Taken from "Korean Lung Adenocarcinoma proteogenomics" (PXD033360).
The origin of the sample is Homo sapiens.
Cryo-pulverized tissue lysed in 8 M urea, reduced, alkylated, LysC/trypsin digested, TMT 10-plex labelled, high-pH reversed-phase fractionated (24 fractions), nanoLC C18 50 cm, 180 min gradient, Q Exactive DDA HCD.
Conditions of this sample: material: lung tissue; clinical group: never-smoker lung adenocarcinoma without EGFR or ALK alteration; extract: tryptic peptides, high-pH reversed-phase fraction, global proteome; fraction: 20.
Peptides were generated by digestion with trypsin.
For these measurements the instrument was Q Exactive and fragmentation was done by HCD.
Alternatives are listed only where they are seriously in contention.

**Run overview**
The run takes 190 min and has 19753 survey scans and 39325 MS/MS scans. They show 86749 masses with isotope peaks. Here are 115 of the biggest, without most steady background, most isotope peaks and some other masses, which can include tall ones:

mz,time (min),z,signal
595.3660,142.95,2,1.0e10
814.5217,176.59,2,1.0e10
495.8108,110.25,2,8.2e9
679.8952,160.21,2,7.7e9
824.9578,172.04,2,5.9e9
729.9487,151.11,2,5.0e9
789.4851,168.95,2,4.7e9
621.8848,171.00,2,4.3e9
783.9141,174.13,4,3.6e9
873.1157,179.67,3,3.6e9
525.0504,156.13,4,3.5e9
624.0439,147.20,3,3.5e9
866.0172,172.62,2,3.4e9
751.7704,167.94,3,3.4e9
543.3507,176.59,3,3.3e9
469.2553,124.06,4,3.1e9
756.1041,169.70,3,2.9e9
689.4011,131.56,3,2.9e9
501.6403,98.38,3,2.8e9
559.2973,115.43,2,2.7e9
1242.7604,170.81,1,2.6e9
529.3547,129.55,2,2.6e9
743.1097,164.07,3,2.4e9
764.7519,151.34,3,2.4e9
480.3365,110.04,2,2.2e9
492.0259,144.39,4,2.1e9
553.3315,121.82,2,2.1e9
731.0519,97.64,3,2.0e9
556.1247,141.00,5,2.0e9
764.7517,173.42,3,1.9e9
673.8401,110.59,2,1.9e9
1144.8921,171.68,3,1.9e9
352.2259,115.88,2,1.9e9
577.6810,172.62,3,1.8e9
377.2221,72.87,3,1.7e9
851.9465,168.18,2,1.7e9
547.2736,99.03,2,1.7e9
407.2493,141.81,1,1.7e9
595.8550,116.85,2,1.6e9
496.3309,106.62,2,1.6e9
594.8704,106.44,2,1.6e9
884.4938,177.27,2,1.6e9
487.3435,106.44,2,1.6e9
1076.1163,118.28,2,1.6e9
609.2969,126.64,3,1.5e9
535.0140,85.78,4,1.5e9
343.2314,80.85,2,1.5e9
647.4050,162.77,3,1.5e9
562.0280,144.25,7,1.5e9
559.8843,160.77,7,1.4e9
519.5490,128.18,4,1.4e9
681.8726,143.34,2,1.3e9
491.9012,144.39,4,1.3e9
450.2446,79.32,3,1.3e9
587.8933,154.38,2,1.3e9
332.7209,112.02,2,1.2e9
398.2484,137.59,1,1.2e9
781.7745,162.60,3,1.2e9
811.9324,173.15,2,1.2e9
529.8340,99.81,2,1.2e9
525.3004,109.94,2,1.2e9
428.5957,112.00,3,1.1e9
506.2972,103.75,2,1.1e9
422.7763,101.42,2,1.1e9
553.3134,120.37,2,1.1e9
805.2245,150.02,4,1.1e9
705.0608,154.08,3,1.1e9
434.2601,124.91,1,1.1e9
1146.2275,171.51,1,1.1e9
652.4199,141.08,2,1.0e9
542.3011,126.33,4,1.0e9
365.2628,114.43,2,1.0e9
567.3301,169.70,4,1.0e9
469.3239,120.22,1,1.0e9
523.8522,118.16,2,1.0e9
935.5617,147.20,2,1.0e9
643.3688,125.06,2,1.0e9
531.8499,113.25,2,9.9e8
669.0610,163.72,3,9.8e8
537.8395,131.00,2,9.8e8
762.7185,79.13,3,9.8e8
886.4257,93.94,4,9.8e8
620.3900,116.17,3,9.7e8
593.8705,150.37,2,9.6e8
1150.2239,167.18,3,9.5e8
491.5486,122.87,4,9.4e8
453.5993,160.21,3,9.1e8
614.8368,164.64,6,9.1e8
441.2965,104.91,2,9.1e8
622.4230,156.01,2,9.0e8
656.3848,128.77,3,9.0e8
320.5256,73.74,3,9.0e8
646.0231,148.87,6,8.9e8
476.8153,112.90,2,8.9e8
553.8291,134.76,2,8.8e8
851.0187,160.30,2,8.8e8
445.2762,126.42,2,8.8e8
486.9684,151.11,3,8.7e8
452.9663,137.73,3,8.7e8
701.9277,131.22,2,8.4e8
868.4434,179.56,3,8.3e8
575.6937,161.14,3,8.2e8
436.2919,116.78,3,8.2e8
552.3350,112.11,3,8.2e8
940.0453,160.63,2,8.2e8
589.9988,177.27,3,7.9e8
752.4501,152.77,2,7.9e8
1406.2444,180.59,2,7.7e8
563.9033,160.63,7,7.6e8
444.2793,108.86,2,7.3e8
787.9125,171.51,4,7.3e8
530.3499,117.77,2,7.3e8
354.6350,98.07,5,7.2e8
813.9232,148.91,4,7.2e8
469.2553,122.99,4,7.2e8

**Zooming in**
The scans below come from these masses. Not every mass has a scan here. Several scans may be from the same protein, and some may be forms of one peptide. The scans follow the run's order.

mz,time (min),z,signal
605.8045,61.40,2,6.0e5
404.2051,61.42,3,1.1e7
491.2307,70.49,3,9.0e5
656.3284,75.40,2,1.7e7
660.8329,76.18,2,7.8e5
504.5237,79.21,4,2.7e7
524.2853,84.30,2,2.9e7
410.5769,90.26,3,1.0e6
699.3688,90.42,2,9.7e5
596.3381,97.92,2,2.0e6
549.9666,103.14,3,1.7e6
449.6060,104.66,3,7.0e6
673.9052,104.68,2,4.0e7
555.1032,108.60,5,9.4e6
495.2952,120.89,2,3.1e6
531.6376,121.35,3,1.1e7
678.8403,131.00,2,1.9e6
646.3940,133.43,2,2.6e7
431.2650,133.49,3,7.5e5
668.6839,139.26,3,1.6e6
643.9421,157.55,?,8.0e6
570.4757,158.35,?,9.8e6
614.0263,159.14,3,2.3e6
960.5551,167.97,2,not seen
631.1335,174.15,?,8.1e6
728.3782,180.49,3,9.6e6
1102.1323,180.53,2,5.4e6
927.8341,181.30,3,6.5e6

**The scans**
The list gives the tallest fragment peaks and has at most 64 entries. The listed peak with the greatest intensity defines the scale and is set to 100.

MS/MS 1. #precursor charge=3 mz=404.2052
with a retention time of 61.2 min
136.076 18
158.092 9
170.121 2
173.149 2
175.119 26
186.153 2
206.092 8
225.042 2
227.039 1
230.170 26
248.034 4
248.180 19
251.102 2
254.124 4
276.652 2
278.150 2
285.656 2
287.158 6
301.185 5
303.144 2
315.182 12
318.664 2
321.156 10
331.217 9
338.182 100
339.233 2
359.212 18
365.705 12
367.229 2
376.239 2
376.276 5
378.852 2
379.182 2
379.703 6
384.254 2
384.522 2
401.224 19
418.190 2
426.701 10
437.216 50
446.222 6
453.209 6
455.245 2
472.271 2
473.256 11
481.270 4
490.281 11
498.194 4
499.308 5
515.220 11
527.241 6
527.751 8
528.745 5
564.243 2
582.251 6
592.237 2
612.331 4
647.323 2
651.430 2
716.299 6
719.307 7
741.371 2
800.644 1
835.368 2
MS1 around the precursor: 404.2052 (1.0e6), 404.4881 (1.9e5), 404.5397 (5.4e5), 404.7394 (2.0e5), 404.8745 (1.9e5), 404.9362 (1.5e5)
Marked peaks:
* 175.119 = y1 +R
* 338.182 = y2 +Y
* 453.209 = y3 +D
* 582.251 = y4 +E
* 426.701 = y6^2+ +NR
* 359.212 = b1 +(tmt)-E
* 473.256 = b2 +N
* 315.182 = b3^2+ +R
* 379.703 = b4^2+ +E
* 437.216 = b5^2+ +D
* 158.092 = y1-NH3
* 321.156 = y2-NH3
* 564.243 = y4-H2O
* 835.368 = y6-NH3
* 418.190 = y6-NH3^2+
* 455.245 = b2-H2O
* 612.331 = b3-NH3
* 741.371 = b4-NH3
* 331.217 = a1
* 515.220 = internal-NRED
* 136.076 = Imm-Y
* 230.170 = intact tag
Potential peptides: {"(tmt)-ENREDYR": "99%"}

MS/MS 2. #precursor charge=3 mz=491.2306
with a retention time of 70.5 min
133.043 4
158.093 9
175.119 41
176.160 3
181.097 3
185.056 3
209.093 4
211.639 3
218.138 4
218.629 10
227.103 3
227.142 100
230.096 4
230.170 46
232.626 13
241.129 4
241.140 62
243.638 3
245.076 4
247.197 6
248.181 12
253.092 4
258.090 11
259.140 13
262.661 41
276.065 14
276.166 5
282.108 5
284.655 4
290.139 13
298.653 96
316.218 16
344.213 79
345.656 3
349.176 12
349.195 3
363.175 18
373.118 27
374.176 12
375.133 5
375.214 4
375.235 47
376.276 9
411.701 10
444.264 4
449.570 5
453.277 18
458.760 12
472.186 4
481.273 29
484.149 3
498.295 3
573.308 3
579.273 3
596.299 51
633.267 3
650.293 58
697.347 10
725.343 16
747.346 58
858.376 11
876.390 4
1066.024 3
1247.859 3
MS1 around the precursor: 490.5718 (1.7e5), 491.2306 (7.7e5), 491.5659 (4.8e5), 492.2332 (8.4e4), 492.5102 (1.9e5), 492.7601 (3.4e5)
Marked peaks:
* 175.119 = y1 +R
* 276.166 = y2 +T
* 375.235 = y3 +V
* 650.293 = y5 +C(cam)D
* 747.346 = y6 +P
* 374.176 = y6^2+
* 876.390 = y7 +E
* 344.213 = b1 +(tmt)-N
* 481.273 = b2 +H
* 241.140 = b2^2+
* 596.299 = b3 +D
* 298.653 = b3^2+
* 725.343 = b4 +E
* 363.175 = b4^2+
* 411.701 = b5^2+ +P
* 158.093 = y1-NH3
* 259.140 = y2-NH3
* 633.267 = y5-NH3
* 858.376 = y7-H2O
* 232.626 = b2-NH3^2+
* 579.273 = b3-NH3
* 290.139 = b3-NH3^2+
* 316.218 = a1
* 453.277 = a2
* 697.347 = a4
* 209.093 = internal-EP-H2O
* 227.103 = internal-EP
* 230.096 = internal-PC(cam)-CO
* 245.076 = internal-DE
* 253.092 = internal-HD
* 258.090 = internal-PC(cam)
* 276.065 = internal-C(cam)D
* 373.118 = internal-PC(cam)D
* 375.133 = internal-C(cam)DV
* 472.186 = internal-PC(cam)DV
* 133.043 = Imm-C(cam)
* 230.170 = intact tag
Potential peptides: {"(tmt)-NHDEPC(cam)DVTR": "99%"}

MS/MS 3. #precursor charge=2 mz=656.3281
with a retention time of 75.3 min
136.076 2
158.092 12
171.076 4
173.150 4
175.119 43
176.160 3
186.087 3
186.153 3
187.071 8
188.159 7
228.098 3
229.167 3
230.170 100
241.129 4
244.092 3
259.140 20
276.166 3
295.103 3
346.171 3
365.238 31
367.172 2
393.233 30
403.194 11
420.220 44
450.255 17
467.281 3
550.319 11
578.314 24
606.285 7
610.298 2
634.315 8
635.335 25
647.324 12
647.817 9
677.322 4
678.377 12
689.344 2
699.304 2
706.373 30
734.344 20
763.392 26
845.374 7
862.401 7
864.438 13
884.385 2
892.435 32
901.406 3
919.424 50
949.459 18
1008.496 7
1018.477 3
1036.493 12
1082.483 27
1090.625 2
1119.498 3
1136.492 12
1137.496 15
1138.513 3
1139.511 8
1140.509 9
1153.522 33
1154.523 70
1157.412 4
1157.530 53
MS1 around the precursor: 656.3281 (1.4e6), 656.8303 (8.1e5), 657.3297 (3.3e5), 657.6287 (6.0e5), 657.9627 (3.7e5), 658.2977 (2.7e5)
Marked peaks:
* 175.119 = y1 +R
* 276.166 = y2 +T
* 420.220 = y4 +GS
* 606.285 = y6 +GE
* 677.322 = y7 +A
* 734.344 = y8 +G
* 862.401 = y9 +Q
* 919.424 = y10 +G
* 393.233 = b1 +(tmt)-Y
* 450.255 = b2 +G
* 578.314 = b3 +Q
* 635.335 = b4 +G
* 706.373 = b5 +A
* 763.392 = b6 +G
* 892.435 = b7 +E
* 949.459 = b8 +G
* 1036.493 = b9 +S
* 158.092 = y1-NH3
* 259.140 = y2-NH3
* 346.171 = y3-NH3
* 403.194 = y4-NH3
* 845.374 = y9-NH3
* 901.406 = y10-H2O
* 689.344 = b5-NH3
* 1018.477 = b9-H2O
* 365.238 = a1
* 550.319 = a3
* 678.377 = a5
* 864.438 = a7
* 1008.496 = a9
* 647.324 = p-H2O^2+
* 647.817 = p-NH3^2+
* 186.087 = internal-GQ
* 187.071 = internal-GE
* 244.092 = internal-GEG
* 136.076 = Imm-Y
* 230.170 = intact tag
Potential peptides: {"(tmt)-YGQGAGEGSTR": "99%"}

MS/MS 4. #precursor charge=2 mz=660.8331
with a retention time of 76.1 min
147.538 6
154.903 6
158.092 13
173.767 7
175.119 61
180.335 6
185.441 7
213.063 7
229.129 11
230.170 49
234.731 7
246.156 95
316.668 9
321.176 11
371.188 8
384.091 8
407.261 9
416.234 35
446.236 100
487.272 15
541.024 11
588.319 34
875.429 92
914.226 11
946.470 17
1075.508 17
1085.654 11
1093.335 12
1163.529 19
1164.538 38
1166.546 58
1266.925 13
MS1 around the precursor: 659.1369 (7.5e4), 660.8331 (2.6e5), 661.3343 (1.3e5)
Marked peaks:
* 175.119 = y1 +R
* 246.156 = y2 +A
* 446.236 = y4 +AE
* 416.234 = b2 +(tmt)-GE
* 487.272 = b3 +A
* 588.319 = b4 +T
* 875.429 = b7 +ATD
* 946.470 = b8 +A
* 1075.508 = b9 +E
* 158.092 = y1-NH3
* 229.129 = y2-NH3
* 230.170 = intact tag
Potential peptides: {"(tmt)-GEATATDAEAR": "99%"}

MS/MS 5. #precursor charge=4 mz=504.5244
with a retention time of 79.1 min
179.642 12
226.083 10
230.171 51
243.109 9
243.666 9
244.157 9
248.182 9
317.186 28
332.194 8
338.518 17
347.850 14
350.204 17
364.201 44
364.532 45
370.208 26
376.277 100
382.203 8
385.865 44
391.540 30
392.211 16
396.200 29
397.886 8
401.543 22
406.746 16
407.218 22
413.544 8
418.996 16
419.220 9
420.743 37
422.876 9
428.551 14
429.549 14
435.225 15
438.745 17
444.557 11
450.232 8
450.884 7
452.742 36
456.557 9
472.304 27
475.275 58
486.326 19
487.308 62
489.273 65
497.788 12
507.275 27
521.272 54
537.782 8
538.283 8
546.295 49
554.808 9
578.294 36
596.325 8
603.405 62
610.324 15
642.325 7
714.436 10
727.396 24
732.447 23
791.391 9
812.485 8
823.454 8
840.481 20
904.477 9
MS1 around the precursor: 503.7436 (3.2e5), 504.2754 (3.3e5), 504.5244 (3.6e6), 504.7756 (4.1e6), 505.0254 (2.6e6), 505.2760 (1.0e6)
Marked peaks:
* 376.277 = y1 +K(tmt)
* 603.405 = y3 +VQ
* 732.447 = y4 +E
* 791.391 = b4
* 396.200 = b4^2+
* 904.477 = b5 +L
* 452.742 = b5^2+
* 521.272 = b6^2+ +H
* 347.850 = b6^3+
* 578.294 = b7^2+ +N
* 385.865 = b7^3+
* 642.325 = b8^2+ +Q
* 428.551 = b8^3+
* 486.326 = y2-H2O
* 487.308 = y2-NH3
* 244.157 = y2-NH3^2+
* 714.436 = y4-H2O
* 727.396 = b4-CH4SO
* 840.481 = b5-CH4SO
* 230.171 = intact tag
Potential peptides: {"(tmt)-RM(ox)EELHNQEVQK(tmt)": "99%"}

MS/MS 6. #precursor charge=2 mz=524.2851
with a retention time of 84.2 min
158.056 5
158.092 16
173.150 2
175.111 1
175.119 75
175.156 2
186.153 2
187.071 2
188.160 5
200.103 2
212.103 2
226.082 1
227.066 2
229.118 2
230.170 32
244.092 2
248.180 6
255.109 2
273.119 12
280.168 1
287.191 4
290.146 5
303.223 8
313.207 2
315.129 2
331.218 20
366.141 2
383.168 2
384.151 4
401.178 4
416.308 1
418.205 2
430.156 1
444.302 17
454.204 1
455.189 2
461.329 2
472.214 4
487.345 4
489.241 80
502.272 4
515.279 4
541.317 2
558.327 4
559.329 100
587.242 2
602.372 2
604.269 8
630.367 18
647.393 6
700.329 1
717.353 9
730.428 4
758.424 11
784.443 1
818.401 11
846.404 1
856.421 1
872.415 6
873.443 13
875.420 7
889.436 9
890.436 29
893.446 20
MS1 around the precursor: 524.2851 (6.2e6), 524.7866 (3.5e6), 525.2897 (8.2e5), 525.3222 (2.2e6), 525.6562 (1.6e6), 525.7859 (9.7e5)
Marked peaks:
* 175.119 = y1 +R
* 290.146 = y2 +D
* 418.205 = y3 +Q
* 489.241 = y4 +A
* 604.269 = y5 +D
* 717.353 = y6 +L
* 331.218 = b1 +(tmt)-T
* 444.302 = b2 +L
* 559.329 = b3 +D
* 630.367 = b4 +A
* 758.424 = b5 +Q
* 873.443 = b6 +D
* 158.092 = y1-NH3
* 273.119 = y2-NH3
* 401.178 = y3-NH3
* 472.214 = y4-NH3
* 587.242 = y5-NH3
* 700.329 = y6-NH3
* 541.317 = b3-H2O
* 856.421 = b6-NH3
* 303.223 = a1
* 416.308 = a2
* 602.372 = a4
* 730.428 = a5
* 515.279 = p-H2O^2+
* 187.071 = internal-DA
* 200.103 = internal-AQ
* 229.118 = internal-LD
* 244.092 = internal-QD
* 315.129 = internal-DAQ
* 430.156 = internal-DAQD
* 230.170 = intact tag
Potential peptides: {"(tmt)-TLDAQDR": "99%"}

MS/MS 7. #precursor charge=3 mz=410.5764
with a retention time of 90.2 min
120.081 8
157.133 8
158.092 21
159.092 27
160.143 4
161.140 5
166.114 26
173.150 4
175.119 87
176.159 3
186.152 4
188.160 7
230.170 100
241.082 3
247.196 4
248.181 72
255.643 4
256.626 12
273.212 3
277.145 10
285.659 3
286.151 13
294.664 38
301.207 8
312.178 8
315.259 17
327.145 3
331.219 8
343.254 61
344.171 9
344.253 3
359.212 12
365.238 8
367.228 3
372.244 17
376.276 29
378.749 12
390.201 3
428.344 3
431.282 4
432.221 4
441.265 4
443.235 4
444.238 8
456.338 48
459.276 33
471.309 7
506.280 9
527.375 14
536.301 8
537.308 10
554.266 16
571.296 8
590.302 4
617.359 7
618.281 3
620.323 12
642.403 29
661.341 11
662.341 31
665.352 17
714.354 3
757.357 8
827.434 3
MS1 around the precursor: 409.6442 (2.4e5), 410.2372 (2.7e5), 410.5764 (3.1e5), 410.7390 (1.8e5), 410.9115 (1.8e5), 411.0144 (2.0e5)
Marked peaks:
* 175.119 = y1 +R
* 331.219 = y2 +R
* 166.114 = y2^2+
* 294.664 = y4^2+ +QE
* 444.238 = y7^2+ +LAD
* 343.254 = b1 +(tmt)-L
* 456.338 = b2 +L
* 527.375 = b3 +A
* 642.403 = b4 +D
* 158.092 = y1-NH3
* 443.235 = y3-NH3
* 571.296 = y4-NH3
* 285.659 = y4-H2O^2+
* 286.151 = y4-NH3^2+
* 757.357 = y6-NH3
* 315.259 = a1
* 428.344 = a2
* 230.170 = intact tag
Potential peptides: {"(tmt)-LLADQERR": "85%", "none of these": "15%"}

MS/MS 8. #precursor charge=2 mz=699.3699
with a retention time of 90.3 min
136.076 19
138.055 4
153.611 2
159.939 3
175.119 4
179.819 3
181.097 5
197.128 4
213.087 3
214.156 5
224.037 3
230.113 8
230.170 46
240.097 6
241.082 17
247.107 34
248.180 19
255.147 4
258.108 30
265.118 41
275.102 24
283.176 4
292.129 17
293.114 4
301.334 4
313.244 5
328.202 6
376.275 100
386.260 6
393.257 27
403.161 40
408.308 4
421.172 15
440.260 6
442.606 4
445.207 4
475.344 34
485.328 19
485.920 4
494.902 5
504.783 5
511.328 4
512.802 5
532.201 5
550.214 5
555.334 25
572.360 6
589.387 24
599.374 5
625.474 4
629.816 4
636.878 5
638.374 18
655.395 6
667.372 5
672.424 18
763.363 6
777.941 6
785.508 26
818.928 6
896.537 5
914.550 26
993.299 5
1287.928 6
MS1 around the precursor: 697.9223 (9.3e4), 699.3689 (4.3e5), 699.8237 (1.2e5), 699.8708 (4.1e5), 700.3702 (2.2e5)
Marked peaks: no ion series assigned
Potential peptides: not identified

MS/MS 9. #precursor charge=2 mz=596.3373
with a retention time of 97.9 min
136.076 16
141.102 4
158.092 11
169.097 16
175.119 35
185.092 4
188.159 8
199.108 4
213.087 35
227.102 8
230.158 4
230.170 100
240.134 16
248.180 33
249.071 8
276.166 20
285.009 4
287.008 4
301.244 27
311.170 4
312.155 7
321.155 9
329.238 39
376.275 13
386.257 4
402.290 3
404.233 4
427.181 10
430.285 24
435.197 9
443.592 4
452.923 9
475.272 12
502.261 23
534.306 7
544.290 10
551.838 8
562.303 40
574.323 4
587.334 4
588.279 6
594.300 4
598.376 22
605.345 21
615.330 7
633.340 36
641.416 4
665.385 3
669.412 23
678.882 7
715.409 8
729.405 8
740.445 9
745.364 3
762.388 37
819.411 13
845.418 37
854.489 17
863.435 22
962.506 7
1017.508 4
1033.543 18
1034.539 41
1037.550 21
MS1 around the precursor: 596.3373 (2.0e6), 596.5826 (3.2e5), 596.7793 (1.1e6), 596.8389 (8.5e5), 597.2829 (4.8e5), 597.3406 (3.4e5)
Marked peaks:
* 175.119 = y1 +R
* 594.300 = y5
* 762.388 = y7 +PA
* 863.435 = y8 +T
* 329.238 = b1 +(tmt)-V
* 430.285 = b2 +T
* 598.376 = b4 +PA
* 669.412 = b5 +A
* 740.445 = b6 +A
* 854.489 = b7 +N
* 158.092 = y1-NH3
* 321.155 = y2-NH3
* 435.197 = y3-NH3
* 745.364 = y7-NH3
* 845.418 = y8-H2O
* 301.244 = a1
* 402.290 = a2
* 641.416 = a5
* 587.334 = p-H2O^2+
* 240.134 = internal-PAA
* 311.170 = internal-PAAA
* 588.279 = internal-PAAANY
* 136.076 = Imm-Y
* 230.170 = intact tag
Potential peptides: {"(tmt)-VTPAAANYR": "99%"}

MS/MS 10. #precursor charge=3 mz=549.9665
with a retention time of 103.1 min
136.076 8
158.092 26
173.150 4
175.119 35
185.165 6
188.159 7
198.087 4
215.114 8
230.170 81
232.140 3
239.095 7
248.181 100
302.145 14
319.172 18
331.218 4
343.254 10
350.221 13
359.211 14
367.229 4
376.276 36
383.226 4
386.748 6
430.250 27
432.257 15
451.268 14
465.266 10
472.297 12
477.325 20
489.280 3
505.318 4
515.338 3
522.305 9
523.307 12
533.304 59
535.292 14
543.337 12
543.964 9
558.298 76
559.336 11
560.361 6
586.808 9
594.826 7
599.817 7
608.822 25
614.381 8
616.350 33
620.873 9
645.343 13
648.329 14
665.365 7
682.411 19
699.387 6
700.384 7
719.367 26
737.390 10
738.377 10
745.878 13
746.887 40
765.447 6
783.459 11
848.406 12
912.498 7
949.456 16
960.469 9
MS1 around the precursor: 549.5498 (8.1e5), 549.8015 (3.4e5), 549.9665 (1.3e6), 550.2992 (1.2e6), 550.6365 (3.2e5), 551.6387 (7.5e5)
Marked peaks:
* 175.119 = y1 +R
* 232.140 = y2 +G
* 319.172 = y3 +S
* 432.257 = y4 +I
* 533.304 = y5 +T
* 648.329 = y6 +D
* 719.367 = y7 +A
* 848.406 = y8 +E
* 949.456 = y9 +T
* 645.343 = y12^2+ +ALR
* 359.211 = b1 +(tmt)-E
* 430.250 = b2 +A
* 543.337 = b3 +L
* 350.221 = b4^2+ +R
* 465.266 = b6^2+ +TE
* 558.298 = b8^2+ +AD
* 608.822 = b9^2+ +T
* 665.365 = b10^2+ +I
* 737.390 = b12^2+ +SG
* 158.092 = y1-NH3
* 215.114 = y2-NH3
* 302.145 = y3-NH3
* 682.411 = b4-NH3
* 783.459 = b5-NH3
* 912.498 = b6-NH3
* 599.817 = b9-H2O^2+
* 331.218 = a1
* 515.338 = a3
* 543.964 = p-H2O^3+
* 230.170 = intact tag
Potential peptides: {"(tmt)-EALRTEADTISGR": "99%"}

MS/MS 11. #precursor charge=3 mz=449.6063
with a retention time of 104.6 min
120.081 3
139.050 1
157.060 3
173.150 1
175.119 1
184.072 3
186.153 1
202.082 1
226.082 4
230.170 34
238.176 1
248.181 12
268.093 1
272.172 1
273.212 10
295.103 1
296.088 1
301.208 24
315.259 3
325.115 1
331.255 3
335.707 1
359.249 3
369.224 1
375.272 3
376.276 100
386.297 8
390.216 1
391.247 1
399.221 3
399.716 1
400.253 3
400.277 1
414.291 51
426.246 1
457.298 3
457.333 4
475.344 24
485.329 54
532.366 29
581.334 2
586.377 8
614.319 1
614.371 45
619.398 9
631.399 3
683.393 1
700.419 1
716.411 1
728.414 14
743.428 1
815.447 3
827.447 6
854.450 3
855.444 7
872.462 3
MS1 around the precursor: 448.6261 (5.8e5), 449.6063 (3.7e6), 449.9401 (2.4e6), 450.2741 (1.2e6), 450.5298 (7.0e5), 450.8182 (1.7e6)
Marked peaks:
* 376.276 = y1 +K(tmt)
* 475.344 = y2 +V
* 238.176 = y2^2+
* 532.366 = y3 +G
* 619.398 = y4 +S
* 301.208 = b1 +(tmt)-A
* 414.291 = b2 +L
* 485.329 = b3 +A
* 614.371 = b4 +E
* 728.414 = b5 +N
* 815.447 = b6 +S
* 872.462 = b7 +G
* 359.249 = y1-NH3
* 716.411 = y5-NH3
* 854.450 = b7-H2O
* 855.444 = b7-NH3
* 273.212 = a1
* 386.297 = a2
* 457.333 = a3
* 586.377 = a4
* 700.419 = a5
* 184.072 = internal-NS-H2O
* 202.082 = internal-NS
* 230.170 = intact tag
Potential peptides: {"(tmt)-ALAENSGVK(tmt)": "99%"}

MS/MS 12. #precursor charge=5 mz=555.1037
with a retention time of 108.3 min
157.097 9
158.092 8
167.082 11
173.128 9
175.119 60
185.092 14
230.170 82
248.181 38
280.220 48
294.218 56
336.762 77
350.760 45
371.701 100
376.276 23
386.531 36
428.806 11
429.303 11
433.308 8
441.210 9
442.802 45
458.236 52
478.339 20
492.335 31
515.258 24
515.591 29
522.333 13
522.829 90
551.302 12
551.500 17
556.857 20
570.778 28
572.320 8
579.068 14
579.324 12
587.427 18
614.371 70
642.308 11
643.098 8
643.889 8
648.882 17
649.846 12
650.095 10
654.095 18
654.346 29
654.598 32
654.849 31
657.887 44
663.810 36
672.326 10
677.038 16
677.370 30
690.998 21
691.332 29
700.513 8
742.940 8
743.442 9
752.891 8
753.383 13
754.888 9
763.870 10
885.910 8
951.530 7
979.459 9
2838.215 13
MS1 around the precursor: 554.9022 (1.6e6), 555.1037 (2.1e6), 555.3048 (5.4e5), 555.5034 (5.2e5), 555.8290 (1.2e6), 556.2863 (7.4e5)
Marked peaks:
* 175.119 = y1 +R
* 458.236 = y4 +PGE
* 371.701 = y7^2+ +AGR
* 386.531 = y11^3+
* 672.326 = y13^2+ +GE
* 515.258 = y15^3+ +SL
* 690.998 = y20^3+
* 587.427 = b1 +(tmt)-K(tmt)
* 294.218 = b1^2+
* 700.513 = b2 +I
* 350.760 = b2^2+
* 442.802 = b4^2+ +PS
* 492.335 = b5^2+ +V
* 556.857 = b6^2+ +E
* 614.371 = b7^2+ +D
* 657.887 = b8^2+ +S
* 742.940 = b10^2+ +LG
* 677.038 = b15^3+
* 158.092 = y1-NH3
* 441.210 = y4-NH3
* 570.778 = y11-NH3^2+
* 663.810 = y13-NH3^2+
* 763.870 = y15-NH3^2+
* 885.910 = y17-NH3^2+
* 648.882 = b8-H2O^2+
* 551.302 = p-H2O^5+
* 551.500 = p-NH3^5+
* 157.097 = internal-PS-CO
* 167.082 = internal-PS-H2O
* 185.092 = internal-PS
* 230.170 = intact tag
* 515.591 = y15^3+ 13C
* 677.370 = b15^3+ 13C
* 691.332 = y20^3+ 13C
* 743.442 = b10^2+ 13C
Potential peptides: {"(tmt)-K(tmt)IPSVEDSLGEGSRDAGRPGER as its M+1 isotope": "99%"}

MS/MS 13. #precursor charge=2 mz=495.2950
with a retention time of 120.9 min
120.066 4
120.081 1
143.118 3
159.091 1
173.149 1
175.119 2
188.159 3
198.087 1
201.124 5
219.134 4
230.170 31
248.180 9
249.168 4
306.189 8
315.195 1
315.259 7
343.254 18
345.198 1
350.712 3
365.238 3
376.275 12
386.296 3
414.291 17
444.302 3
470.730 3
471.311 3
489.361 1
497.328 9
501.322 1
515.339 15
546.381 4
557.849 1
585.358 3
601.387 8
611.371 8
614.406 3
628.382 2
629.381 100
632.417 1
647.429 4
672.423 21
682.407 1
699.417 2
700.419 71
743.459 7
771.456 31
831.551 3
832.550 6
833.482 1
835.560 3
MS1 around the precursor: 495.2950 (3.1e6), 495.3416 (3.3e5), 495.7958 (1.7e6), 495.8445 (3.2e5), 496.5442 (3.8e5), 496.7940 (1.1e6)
Marked peaks:
* 120.066 = y1 +T
* 219.134 = y2 +V
* 343.254 = b1 +(tmt)-L
* 414.291 = b2 +A
* 515.339 = b3 +T
* 629.381 = b4 +N
* 700.419 = b5 +A
* 771.456 = b6 +A
* 201.124 = y2-H2O
* 497.328 = b3-H2O
* 611.371 = b4-H2O
* 682.407 = b5-H2O
* 315.259 = a1
* 386.296 = a2
* 601.387 = a4
* 672.423 = a5
* 743.459 = a6
* 230.170 = intact tag
Potential peptides: {"(tmt)-LATNAAVT": "99%"}

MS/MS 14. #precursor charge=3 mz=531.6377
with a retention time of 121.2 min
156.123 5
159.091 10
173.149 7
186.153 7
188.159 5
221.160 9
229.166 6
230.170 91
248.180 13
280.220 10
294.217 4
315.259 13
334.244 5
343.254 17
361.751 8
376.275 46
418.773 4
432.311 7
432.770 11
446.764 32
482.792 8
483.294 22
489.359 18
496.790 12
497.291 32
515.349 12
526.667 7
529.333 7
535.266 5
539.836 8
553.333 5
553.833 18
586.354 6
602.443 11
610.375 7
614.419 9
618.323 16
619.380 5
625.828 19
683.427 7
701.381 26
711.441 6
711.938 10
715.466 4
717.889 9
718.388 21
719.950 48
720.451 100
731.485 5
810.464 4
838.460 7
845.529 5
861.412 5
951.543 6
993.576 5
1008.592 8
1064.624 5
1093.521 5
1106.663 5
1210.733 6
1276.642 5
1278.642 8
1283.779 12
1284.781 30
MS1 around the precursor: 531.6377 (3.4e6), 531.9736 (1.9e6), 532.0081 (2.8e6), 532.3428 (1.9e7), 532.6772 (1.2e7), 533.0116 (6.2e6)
Marked peaks:
* 376.275 = y1 +K(tmt)
* 446.764 = y5^2+
* 625.828 = y8^2+ +WGD
* 343.254 = b1 +(tmt)-I
* 529.333 = b2 +W
* 586.354 = b3 +G
* 701.381 = b4 +D
* 861.412 = b5 +C(cam)
* 515.349 = y2-NH3
* 614.419 = y3-NH3
* 715.466 = y4-NH3
* 315.259 = a1
* 159.091 = Imm-W
* 230.170 = intact tag
Potential peptides: {"(tmt)-IWGDC(cam)TVRK(tmt)": "99%"}
Likely also present: (tmt)-K(tmt)YNELLK(tmt)/3 at m/z 532.34, with y2 489.359, y3 602.443, y4 731.485, y5 845.529, b4 993.576, y6 1008.592, b5 1106.663

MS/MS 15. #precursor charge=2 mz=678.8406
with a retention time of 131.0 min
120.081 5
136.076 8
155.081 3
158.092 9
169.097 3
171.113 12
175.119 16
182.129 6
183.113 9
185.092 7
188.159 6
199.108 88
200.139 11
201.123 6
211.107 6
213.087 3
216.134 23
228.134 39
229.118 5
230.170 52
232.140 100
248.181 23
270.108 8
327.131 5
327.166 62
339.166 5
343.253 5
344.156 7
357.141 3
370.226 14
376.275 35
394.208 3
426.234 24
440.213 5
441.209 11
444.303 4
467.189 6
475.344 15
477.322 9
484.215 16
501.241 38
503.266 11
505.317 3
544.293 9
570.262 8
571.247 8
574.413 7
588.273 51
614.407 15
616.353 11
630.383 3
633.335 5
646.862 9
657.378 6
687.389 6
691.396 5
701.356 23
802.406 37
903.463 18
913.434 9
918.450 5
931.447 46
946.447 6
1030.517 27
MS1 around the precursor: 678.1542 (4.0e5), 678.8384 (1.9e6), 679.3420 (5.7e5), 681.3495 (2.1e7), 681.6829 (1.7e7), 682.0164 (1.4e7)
Marked peaks:
* 175.119 = y1 +R
* 232.140 = y2 +G
* 501.241 = y5 +PGD
* 588.273 = y6 +S
* 701.356 = y7 +I
* 802.406 = y8 +T
* 931.447 = y9 +E
* 1030.517 = y10 +V
* 199.108 = b2 +(ac)-GV
* 327.166 = b3 +Q
* 426.234 = b4 +V
* 158.092 = y1-NH3
* 484.215 = y5-NH3
* 570.262 = y6-H2O
* 571.247 = y6-NH3
* 913.434 = y9-H2O
* 171.113 = a2
* 155.081 = internal-PG
* 183.113 = internal-IS-H2O
* 185.092 = internal-SP
* 200.139 = internal-VQ-CO
* 201.123 = internal-IS
* 211.107 = internal-VE-H2O
* 228.134 = internal-VQ
* 229.118 = internal-VE
* 270.108 = internal-PGD
* 327.131 = internal-PGDG
* 357.141 = internal-SPGD
Potential peptides: {"(ac)-GVQVETISPGDGR": "99%"}

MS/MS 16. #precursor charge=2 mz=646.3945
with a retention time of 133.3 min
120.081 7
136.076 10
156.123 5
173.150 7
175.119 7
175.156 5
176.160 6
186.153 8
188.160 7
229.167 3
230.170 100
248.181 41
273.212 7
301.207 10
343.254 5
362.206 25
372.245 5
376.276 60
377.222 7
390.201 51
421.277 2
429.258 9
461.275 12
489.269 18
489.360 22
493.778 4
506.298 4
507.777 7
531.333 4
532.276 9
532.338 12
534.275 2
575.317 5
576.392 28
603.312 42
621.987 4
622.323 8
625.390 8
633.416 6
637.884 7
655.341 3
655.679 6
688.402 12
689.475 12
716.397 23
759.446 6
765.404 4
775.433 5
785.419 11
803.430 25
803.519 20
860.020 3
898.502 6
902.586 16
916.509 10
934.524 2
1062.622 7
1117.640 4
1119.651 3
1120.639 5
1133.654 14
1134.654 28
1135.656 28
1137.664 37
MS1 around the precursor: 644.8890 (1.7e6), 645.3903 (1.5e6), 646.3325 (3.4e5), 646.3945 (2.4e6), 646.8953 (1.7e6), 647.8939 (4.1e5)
Marked peaks:
* 376.276 = y1 +K(tmt)
* 489.360 = y2 +I
* 576.392 = y3 +S
* 689.475 = y4 +L
* 803.519 = y5 +N
* 902.586 = y6 +V
* 390.201 = b1 +(tmt)-C(cam)
* 489.269 = b2 +V
* 603.312 = b3 +N
* 716.397 = b4 +L
* 803.430 = b5 +S
* 916.509 = b6 +I
* 785.419 = b5-H2O
* 898.502 = b6-H2O
* 362.206 = a1
* 461.275 = a2
* 575.317 = a3
* 688.402 = a4
* 775.433 = a5
* 637.884 = p-NH3^2+
* 230.170 = intact tag
Potential peptides: {"(tmt)-C(cam)VNLSIK(tmt)": "99%"}

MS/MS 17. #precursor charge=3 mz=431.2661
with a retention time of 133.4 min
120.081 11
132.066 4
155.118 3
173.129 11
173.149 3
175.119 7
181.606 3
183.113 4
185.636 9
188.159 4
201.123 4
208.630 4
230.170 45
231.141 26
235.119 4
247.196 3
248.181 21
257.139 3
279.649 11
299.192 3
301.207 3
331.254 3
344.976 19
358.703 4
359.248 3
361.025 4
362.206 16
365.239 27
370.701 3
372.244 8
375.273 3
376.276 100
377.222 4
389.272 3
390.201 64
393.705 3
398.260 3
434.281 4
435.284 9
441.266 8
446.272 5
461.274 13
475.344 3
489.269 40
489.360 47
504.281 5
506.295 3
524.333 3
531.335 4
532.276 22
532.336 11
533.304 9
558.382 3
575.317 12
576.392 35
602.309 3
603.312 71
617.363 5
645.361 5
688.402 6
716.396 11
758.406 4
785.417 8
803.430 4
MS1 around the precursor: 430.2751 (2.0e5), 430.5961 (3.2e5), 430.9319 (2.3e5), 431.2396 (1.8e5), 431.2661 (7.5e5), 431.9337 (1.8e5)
The same neutral mass as scan 16, at another charge and at about the same time. Shared peaks include scan 16's b1, b2, b3, b4, b5, y1, y2 and y3.
Marked peaks:
* 376.276 = y1 +K(tmt)
* 489.360 = y2 +I
* 576.392 = y3 +S
* 390.201 = b1 +(tmt)-C(cam)
* 489.269 = b2 +V
* 603.312 = b3 +N
* 716.396 = b4 +L
* 803.430 = b5 +S
* 359.248 = y1-NH3
* 558.382 = y3-H2O
* 785.417 = b5-H2O
* 362.206 = a1
* 461.274 = a2
* 575.317 = a3
* 688.402 = a4
* 173.129 = internal-LS-CO
* 183.113 = internal-LS-H2O
* 201.123 = internal-LS
* 230.170 = intact tag
Potential peptides: {"(tmt)-C(cam)VNLSIK(tmt)": "99%"}

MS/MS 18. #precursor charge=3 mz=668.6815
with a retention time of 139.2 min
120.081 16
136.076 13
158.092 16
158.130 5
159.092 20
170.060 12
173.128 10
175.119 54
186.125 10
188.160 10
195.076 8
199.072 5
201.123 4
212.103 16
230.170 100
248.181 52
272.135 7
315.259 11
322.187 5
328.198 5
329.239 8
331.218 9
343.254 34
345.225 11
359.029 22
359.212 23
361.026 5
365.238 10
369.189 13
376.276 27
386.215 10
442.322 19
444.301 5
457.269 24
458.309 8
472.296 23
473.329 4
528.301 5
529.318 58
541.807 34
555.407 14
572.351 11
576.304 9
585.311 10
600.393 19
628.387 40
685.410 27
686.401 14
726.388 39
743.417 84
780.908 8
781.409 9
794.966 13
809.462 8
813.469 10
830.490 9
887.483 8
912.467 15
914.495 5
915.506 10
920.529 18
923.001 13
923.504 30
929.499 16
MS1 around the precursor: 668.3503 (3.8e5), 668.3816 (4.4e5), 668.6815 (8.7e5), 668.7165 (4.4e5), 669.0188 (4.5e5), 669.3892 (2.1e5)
Marked peaks:
* 175.119 = y1 +R
* 345.225 = y3 +GL
* 458.309 = y4 +L
* 572.351 = y5 +N
* 686.401 = y6 +N
* 743.417 = y7 +G
* 929.499 = y8 +W
* 359.212 = b1 +(tmt)-E
* 472.296 = b2 +L
* 529.318 = b3 +G
* 628.387 = b4 +V
* 685.410 = b5 +G
* 813.469 = b6 +Q
* 158.092 = y1-NH3
* 328.198 = y3-NH3
* 726.388 = y7-NH3
* 912.467 = y8-NH3
* 331.218 = a1
* 444.301 = a2
* 600.393 = a4
* 159.092 = Imm-W
* 230.170 = intact tag
Potential peptides: {"(tmt)-ELGVGQM(ox)DWGNNLGLR": "90%"}

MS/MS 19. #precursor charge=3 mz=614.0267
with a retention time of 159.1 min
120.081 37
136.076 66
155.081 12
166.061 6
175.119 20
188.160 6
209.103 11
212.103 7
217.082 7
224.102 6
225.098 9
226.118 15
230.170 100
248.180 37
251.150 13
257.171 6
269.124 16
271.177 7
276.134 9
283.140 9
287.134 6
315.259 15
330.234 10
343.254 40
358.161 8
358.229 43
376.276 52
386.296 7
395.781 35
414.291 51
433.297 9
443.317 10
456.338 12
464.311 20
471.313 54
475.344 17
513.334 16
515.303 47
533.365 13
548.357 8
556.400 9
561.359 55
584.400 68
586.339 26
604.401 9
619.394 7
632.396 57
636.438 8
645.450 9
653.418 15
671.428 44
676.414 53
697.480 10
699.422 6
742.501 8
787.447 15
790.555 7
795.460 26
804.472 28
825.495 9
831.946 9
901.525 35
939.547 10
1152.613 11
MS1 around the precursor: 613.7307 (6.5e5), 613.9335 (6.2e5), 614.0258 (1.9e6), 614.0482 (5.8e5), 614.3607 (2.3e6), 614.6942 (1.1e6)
Marked peaks:
* 175.119 = y1 +R
* 548.357 = y4 +FLI
* 619.394 = y5 +A
* 676.414 = y6 +G
* 804.472 = y7 +Q
* 901.525 = y8 +P
* 358.229 = b1 +(tmt)-Q
* 471.313 = b2 +L
* 584.400 = b3 +L
* 671.428 = b4 +S
* 825.495 = b6 +PG
* 939.547 = b7 +N
* 271.177 = y2-NH3
* 787.447 = y7-NH3
* 1152.613 = y11-NH3
* 653.418 = b4-H2O
* 330.234 = a1
* 443.317 = a2
* 556.400 = a3
* 269.124 = internal-PGN
* 276.134 = internal-GAF
* 283.140 = internal-PQG
* 120.081 = Imm-F
* 230.170 = intact tag
Potential peptides: {"(tmt)-QLLSPGNPQGAFLIR": "99%"}

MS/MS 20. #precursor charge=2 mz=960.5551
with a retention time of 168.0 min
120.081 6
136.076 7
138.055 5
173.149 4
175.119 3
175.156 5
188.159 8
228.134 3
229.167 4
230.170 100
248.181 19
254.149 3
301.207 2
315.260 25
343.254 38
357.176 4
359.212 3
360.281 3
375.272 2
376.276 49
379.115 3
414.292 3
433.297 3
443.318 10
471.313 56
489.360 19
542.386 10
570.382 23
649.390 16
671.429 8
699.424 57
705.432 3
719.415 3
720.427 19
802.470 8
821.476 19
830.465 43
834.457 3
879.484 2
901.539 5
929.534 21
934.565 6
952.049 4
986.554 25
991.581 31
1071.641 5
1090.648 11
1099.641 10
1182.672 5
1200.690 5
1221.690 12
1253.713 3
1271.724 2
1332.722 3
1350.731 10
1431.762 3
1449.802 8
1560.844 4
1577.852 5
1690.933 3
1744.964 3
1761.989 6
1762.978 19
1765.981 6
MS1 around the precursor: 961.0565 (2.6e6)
Marked peaks:
* 376.276 = y1 +K(tmt)
* 489.360 = y2 +L
* 649.390 = y3 +C(cam)
* 720.427 = y4 +A
* 821.476 = y5 +T
* 934.565 = y6 +L
* 991.581 = y7 +G
* 1090.648 = y8 +V
* 1221.690 = y9 +M
* 1350.731 = y10 +E
* 1449.802 = y11 +V
* 1577.852 = y12 +Q
* 343.254 = b1 +(tmt)-L
* 471.313 = b2 +Q
* 570.382 = b3 +V
* 699.424 = b4 +E
* 830.465 = b5 +M
* 929.534 = b6 +V
* 986.554 = b7 +G
* 1099.641 = b8 +L
* 1200.690 = b9 +T
* 1271.724 = b10 +A
* 1431.762 = b11 +C(cam)
* 1332.722 = y10-H2O
* 1560.844 = y12-NH3
* 1182.672 = b9-H2O
* 1253.713 = b10-H2O
* 315.260 = a1
* 443.318 = a2
* 542.386 = a3
* 671.429 = a4
* 802.470 = a5
* 901.539 = a6
* 1071.641 = a8
* 952.049 = p-NH3^2+
* 228.134 = internal-QV
* 357.176 = internal-QVE
* 230.170 = intact tag
Potential peptides: {"(tmt)-LQVEMVGLTAC(cam)LK(tmt)": "99%"}

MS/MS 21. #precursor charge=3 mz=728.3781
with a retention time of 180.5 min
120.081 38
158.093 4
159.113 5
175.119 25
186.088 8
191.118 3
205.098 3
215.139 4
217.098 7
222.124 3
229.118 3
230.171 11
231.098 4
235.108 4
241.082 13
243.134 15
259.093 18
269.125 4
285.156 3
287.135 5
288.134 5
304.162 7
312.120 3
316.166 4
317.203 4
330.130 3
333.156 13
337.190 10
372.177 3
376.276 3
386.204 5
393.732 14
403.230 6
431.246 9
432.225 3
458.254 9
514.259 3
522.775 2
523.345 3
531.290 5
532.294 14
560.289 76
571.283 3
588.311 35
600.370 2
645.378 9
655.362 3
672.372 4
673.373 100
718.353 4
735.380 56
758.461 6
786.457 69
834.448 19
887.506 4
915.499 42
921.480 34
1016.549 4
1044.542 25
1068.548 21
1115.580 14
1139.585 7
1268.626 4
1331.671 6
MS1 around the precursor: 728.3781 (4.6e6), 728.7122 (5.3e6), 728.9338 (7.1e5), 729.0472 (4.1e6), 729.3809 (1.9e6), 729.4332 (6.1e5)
Marked peaks:
* 175.119 = y1 +R
* 304.162 = y2 +E
* 403.230 = y3 +V
* 531.290 = y4 +Q
* 588.311 = y5 +G
* 735.380 = y6 +F
* 834.448 = y7 +V
* 921.480 = y8 +S
* 1068.548 = y9 +F
* 1139.585 = y10 +A
* 1268.626 = y11 +E
* 317.203 = b1 +(tmt)-S
* 431.246 = b2 +N
* 560.289 = b3 +E
* 673.373 = b4 +L
* 786.457 = b5 +L
* 915.499 = b6 +E
* 1044.542 = b7 +E
* 1115.580 = b8 +A
* 158.093 = y1-NH3
* 287.135 = y2-NH3
* 386.204 = y3-NH3
* 514.259 = y4-NH3
* 571.283 = y5-NH3
* 718.353 = y6-NH3
* 655.362 = b4-H2O
* 1331.671 = b10-H2O
* 532.294 = a3
* 645.378 = a4
* 758.461 = a5
* 887.506 = a6
* 1016.549 = a7
* 186.088 = internal-GQ
* 205.098 = internal-FG
* 215.139 = internal-EL-CO
* 217.098 = internal-FS-H2O
* 229.118 = internal-VE
* 231.098 = internal-EE-CO
* 235.108 = internal-FS
* 241.082 = internal-EE-H2O
* 243.134 = internal-EL
* 259.093 = internal-EE
* 285.156 = internal-GQV
* 312.120 = internal-EEA-H2O
* 330.130 = internal-EEA
* 333.156 = internal-FGQ
* 372.177 = internal-LEE
* 432.225 = internal-VFGQ
* 120.081 = Imm-F
* 230.171 = intact tag
Potential peptides: {"(tmt)-SNELLEEAFSVFGQVER": "99%"}

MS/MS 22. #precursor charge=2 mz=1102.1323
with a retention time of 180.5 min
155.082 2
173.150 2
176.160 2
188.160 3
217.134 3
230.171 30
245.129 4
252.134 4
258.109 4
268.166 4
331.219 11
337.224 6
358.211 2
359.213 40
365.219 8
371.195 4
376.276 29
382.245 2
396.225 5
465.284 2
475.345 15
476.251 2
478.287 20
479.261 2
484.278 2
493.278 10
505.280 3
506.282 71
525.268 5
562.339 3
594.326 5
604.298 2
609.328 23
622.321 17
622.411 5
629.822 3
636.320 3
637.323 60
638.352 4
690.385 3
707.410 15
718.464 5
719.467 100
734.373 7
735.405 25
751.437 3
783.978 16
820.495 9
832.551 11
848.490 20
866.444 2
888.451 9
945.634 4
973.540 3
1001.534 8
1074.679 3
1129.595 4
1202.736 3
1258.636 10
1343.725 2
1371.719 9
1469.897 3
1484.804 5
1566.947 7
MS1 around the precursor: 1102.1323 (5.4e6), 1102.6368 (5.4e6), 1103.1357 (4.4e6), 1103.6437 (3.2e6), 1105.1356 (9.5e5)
Marked peaks:
* 376.276 = y1 +K(tmt)
* 475.345 = y2 +V
* 622.411 = y3 +F
* 719.467 = y4 +P
* 832.551 = y5 +I
* 945.634 = y6 +L
* 1074.679 = y7 +E
* 1202.736 = y8 +Q
* 1469.897 = y11 +PGL
* 1566.947 = y12 +P
* 783.978 = y12^2+
* 359.213 = b1 +(tmt)-E
* 506.282 = b2 +F
* 637.323 = b3 +M
* 734.373 = b4 +P
* 888.451 = b6 +PG
* 1001.534 = b7 +L
* 1129.595 = b8 +Q
* 1258.636 = b9 +E
* 1371.719 = b10 +L
* 1484.804 = b11 +I
* 331.219 = a1
* 478.287 = a2
* 609.328 = a3
* 973.540 = a7
* 1343.725 = a10
* 155.082 = internal-PG
* 217.134 = internal-PF-CO
* 245.129 = internal-PF
* 252.134 = internal-PPG
* 258.109 = internal-QE
* 268.166 = internal-PGL
* 358.211 = internal-IPF
* 365.219 = internal-PPGL
* 371.195 = internal-LQE
* 396.225 = internal-PGLQ
* 484.278 = internal-LQEL
* 493.278 = internal-PPGLQ
* 525.268 = internal-PGLQE
* 622.321 = internal-PPGLQE
* 638.352 = internal-PGLQEL
* 230.171 = intact tag
Potential peptides: {"(tmt)-EFMPPGLQELIPFVK(tmt)": "99%"}

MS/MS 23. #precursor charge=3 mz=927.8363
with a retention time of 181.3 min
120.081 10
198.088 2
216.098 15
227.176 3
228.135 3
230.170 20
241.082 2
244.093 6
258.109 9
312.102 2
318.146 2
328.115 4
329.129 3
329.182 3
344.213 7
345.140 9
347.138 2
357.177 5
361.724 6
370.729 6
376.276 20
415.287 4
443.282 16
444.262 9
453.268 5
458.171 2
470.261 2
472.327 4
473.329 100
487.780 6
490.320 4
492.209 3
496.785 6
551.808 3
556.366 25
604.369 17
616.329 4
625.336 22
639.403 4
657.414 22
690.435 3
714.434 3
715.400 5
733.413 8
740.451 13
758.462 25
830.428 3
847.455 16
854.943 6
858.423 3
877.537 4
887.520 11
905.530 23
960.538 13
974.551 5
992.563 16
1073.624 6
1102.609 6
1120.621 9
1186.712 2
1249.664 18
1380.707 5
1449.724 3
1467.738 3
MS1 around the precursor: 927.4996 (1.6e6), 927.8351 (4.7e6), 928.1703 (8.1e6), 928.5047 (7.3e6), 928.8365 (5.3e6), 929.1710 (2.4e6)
Marked peaks:
* 376.276 = y1 +K(tmt)
* 473.329 = y2 +P
* 604.369 = y3 +M
* 733.413 = y4 +E
* 847.455 = y5 +N
* 960.538 = y6 +L
* 1073.624 = y7 +I
* 1186.712 = y8 +L
* 344.213 = b1 +(tmt)-N
* 443.282 = b2 +V
* 556.366 = b3 +L
* 657.414 = b4 +T
* 758.462 = b5 +T
* 905.530 = b6 +F
* 992.563 = b7 +S
* 1120.621 = b8 +Q
* 1249.664 = b9 +E
* 1380.707 = b10 +M
* 1467.738 = b11 +S
* 715.400 = y4-H2O
* 830.428 = y5-NH3
* 639.403 = b4-H2O
* 740.451 = b5-H2O
* 887.520 = b6-H2O
* 974.551 = b7-H2O
* 1102.609 = b8-H2O
* 1449.724 = b11-H2O
* 415.287 = a2
* 877.537 = a6
* 198.088 = internal-SQ-H2O
* 216.098 = internal-SQ
* 227.176 = internal-LI
* 228.135 = internal-LN
* 244.093 = internal-NE
* 258.109 = internal-QE
* 329.129 = internal-MSQ-H2O
* 329.182 = internal-SQL
* 345.140 = internal-SQE
* 347.138 = internal-MSQ
* 357.177 = internal-LNE
* 470.261 = internal-ILNE
* 492.209 = internal-FSQE
* 120.081 = Imm-F
* 230.170 = intact tag
Potential peptides: {"(tmt)-NVLTTFSQEMSQLILNEMPK(tmt)": "99%"}

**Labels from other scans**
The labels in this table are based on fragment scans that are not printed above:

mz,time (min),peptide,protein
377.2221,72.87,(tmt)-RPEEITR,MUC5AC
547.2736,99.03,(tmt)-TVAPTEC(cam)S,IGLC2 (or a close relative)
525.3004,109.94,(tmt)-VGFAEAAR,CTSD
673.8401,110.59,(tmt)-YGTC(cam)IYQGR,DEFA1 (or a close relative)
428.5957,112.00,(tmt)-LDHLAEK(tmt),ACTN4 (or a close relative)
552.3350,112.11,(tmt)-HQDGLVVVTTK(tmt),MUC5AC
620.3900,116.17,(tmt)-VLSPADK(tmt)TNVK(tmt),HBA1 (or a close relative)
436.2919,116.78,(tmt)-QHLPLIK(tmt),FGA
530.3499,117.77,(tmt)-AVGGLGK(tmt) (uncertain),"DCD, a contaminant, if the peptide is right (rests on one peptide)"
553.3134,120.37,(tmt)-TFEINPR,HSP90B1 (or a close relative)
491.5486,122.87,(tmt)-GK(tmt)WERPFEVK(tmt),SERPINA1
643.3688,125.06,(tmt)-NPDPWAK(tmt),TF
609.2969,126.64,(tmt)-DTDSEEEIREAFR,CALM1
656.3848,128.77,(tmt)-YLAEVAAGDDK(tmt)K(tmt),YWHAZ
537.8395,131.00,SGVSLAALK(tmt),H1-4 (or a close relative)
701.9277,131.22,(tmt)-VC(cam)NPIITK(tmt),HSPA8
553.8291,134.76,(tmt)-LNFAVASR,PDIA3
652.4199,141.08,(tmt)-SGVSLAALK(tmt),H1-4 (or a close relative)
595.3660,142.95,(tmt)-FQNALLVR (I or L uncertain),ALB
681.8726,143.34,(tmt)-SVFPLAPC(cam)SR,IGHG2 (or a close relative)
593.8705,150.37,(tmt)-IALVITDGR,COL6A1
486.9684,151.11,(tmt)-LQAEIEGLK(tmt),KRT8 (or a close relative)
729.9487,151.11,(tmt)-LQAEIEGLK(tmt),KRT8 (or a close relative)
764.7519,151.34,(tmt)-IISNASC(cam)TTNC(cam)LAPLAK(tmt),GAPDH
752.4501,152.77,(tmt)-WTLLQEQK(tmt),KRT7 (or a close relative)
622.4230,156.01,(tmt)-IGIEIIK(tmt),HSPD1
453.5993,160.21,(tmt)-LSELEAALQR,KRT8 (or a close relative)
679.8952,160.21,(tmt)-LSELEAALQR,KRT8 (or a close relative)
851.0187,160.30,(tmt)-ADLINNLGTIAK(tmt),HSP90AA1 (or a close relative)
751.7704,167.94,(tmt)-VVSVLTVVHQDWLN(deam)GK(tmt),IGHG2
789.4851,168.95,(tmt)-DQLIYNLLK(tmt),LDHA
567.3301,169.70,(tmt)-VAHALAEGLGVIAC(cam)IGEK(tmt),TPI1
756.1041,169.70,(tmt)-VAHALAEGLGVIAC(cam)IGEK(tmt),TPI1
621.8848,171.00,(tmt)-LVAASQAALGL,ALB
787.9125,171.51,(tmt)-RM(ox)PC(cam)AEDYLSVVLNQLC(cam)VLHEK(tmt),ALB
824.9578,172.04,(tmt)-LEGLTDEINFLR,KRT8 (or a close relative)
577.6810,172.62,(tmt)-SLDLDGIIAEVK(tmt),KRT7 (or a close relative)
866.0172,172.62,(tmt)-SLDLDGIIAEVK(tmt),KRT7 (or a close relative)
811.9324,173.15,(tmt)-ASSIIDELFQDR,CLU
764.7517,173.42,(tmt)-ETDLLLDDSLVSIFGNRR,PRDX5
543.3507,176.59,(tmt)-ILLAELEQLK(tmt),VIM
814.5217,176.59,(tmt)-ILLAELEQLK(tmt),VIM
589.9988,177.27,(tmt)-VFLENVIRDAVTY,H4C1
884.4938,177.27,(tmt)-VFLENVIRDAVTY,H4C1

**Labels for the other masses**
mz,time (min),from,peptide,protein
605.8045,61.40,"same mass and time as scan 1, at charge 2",(tmt)-ENREDYR,STIP1
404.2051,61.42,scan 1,(tmt)-ENREDYR,STIP1
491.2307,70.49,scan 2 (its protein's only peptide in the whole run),(tmt)-NHDEPC(cam)DVTR,ADAMTS12 (rests on one peptide)
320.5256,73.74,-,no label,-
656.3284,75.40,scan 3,(tmt)-YGQGAGEGSTR,TNKS1BP1
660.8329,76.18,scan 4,(tmt)-GEATATDAEAR,PCNT
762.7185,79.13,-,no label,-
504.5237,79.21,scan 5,(tmt)-RM(ox)EELHNQEVQK(tmt),NONO
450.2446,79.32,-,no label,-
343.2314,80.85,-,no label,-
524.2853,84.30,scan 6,(tmt)-TLDAQDR,TNKS1BP1
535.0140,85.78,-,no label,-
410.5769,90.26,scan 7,(tmt)-LLADQERR,PCNT
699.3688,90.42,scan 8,no label,-
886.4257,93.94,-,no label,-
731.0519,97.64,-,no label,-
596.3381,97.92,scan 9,(tmt)-VTPAAANYR,TRAFD1
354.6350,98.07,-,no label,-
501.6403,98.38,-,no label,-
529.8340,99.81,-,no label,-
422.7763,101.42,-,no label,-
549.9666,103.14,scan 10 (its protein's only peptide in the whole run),(tmt)-EALRTEADTISGR,OLFML3 (rests on one peptide)
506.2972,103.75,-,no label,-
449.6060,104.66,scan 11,(tmt)-ALAENSGVK(tmt),CCT8
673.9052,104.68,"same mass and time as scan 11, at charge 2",(tmt)-ALAENSGVK(tmt),CCT8
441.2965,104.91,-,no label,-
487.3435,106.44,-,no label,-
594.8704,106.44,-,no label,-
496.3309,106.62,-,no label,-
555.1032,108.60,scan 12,(tmt)-K(tmt)IPSVEDSLGEGSRDAGRPGER as its M+1 isotope,TNKS1BP1
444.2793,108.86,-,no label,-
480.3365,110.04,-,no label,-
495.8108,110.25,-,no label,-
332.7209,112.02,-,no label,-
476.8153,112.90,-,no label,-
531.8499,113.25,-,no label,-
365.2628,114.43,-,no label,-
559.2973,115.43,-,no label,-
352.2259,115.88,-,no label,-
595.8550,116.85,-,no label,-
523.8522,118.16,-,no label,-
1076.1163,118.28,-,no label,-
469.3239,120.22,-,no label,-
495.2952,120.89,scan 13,(tmt)-LATNAAVT,CCT8
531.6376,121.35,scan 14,(tmt)-IWGDC(cam)TVRK(tmt),SARS1
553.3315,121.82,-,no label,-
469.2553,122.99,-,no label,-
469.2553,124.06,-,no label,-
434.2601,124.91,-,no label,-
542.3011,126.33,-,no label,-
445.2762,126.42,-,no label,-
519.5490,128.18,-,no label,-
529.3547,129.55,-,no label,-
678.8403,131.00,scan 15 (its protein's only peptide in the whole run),(ac)-GVQVETISPGDGR,FKBP1A (rests on one peptide)
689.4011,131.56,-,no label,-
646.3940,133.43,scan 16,(tmt)-C(cam)VNLSIK(tmt),GSDMD
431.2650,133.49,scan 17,(tmt)-C(cam)VNLSIK(tmt),GSDMD
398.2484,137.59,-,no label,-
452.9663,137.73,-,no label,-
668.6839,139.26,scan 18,(tmt)-ELGVGQM(ox)DWGNNLGLR,TNKS1BP1
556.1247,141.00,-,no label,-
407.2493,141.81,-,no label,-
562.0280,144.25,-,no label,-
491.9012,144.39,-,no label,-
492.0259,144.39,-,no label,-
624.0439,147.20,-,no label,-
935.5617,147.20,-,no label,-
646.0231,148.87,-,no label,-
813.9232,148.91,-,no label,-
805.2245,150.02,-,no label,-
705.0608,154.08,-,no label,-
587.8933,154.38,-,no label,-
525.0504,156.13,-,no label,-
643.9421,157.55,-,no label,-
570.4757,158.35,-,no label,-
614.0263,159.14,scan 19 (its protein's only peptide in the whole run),(tmt)-QLLSPGNPQGAFLIR,FGR (rests on one peptide)
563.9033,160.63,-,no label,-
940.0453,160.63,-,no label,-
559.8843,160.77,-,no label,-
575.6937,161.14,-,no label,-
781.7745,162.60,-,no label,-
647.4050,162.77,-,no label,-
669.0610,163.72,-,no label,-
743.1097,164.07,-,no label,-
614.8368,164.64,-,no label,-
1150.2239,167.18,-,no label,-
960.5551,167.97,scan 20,(tmt)-LQVEMVGLTAC(cam)LK(tmt),DDX60
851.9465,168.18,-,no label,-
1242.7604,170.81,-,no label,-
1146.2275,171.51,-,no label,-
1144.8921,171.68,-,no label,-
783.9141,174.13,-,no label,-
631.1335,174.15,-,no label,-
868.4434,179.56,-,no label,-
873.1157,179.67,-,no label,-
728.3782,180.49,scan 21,(tmt)-SNELLEEAFSVFGQVER,NONO
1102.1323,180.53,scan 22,(tmt)-EFMPPGLQELIPFVK(tmt),SARS1
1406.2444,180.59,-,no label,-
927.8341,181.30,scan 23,(tmt)-NVLTTFSQEMSQLILNEMPK(tmt),DDX60

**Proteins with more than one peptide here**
- Scans 3, 6, 12 and 18: 4 peptides of 182 kDa tankyrase-1-binding protein (TNKS1BP1, Q9C0C2). These scans cover residues 778-788, 969-975, 1001-1022 and 1303-1318 of its 1729 residues.
- Scans 4 and 7: 2 peptides of Pericentrin (PCNT, O95613). These scans cover residues 1393-1403 and 1805-1812 of its 3336 residues.
- Scans 5 and 21: 2 peptides of Non-POU domain-containing octamer-binding protein (NONO, Q15233). These scans cover residues 160-176 and 325-336 of its 471 residues.
- Scans 11 and 13: 2 peptides of T-complex protein 1 subunit theta (CCT8, P50990). These scans cover residues 451-459 and 510-517 of its 548 residues.
- Scans 14 and 22: 2 peptides of Serine--tRNA ligase, cytoplasmic (SARS1, P49591). These scans cover residues 158-166 and 458-472 of its 514 residues.
- Scans 20 and 23: 2 peptides of Probable ATP-dependent RNA helicase DDX60 (DDX60, Q8IY21). These scans cover residues 4-23 and 637-649 of its 1712 residues.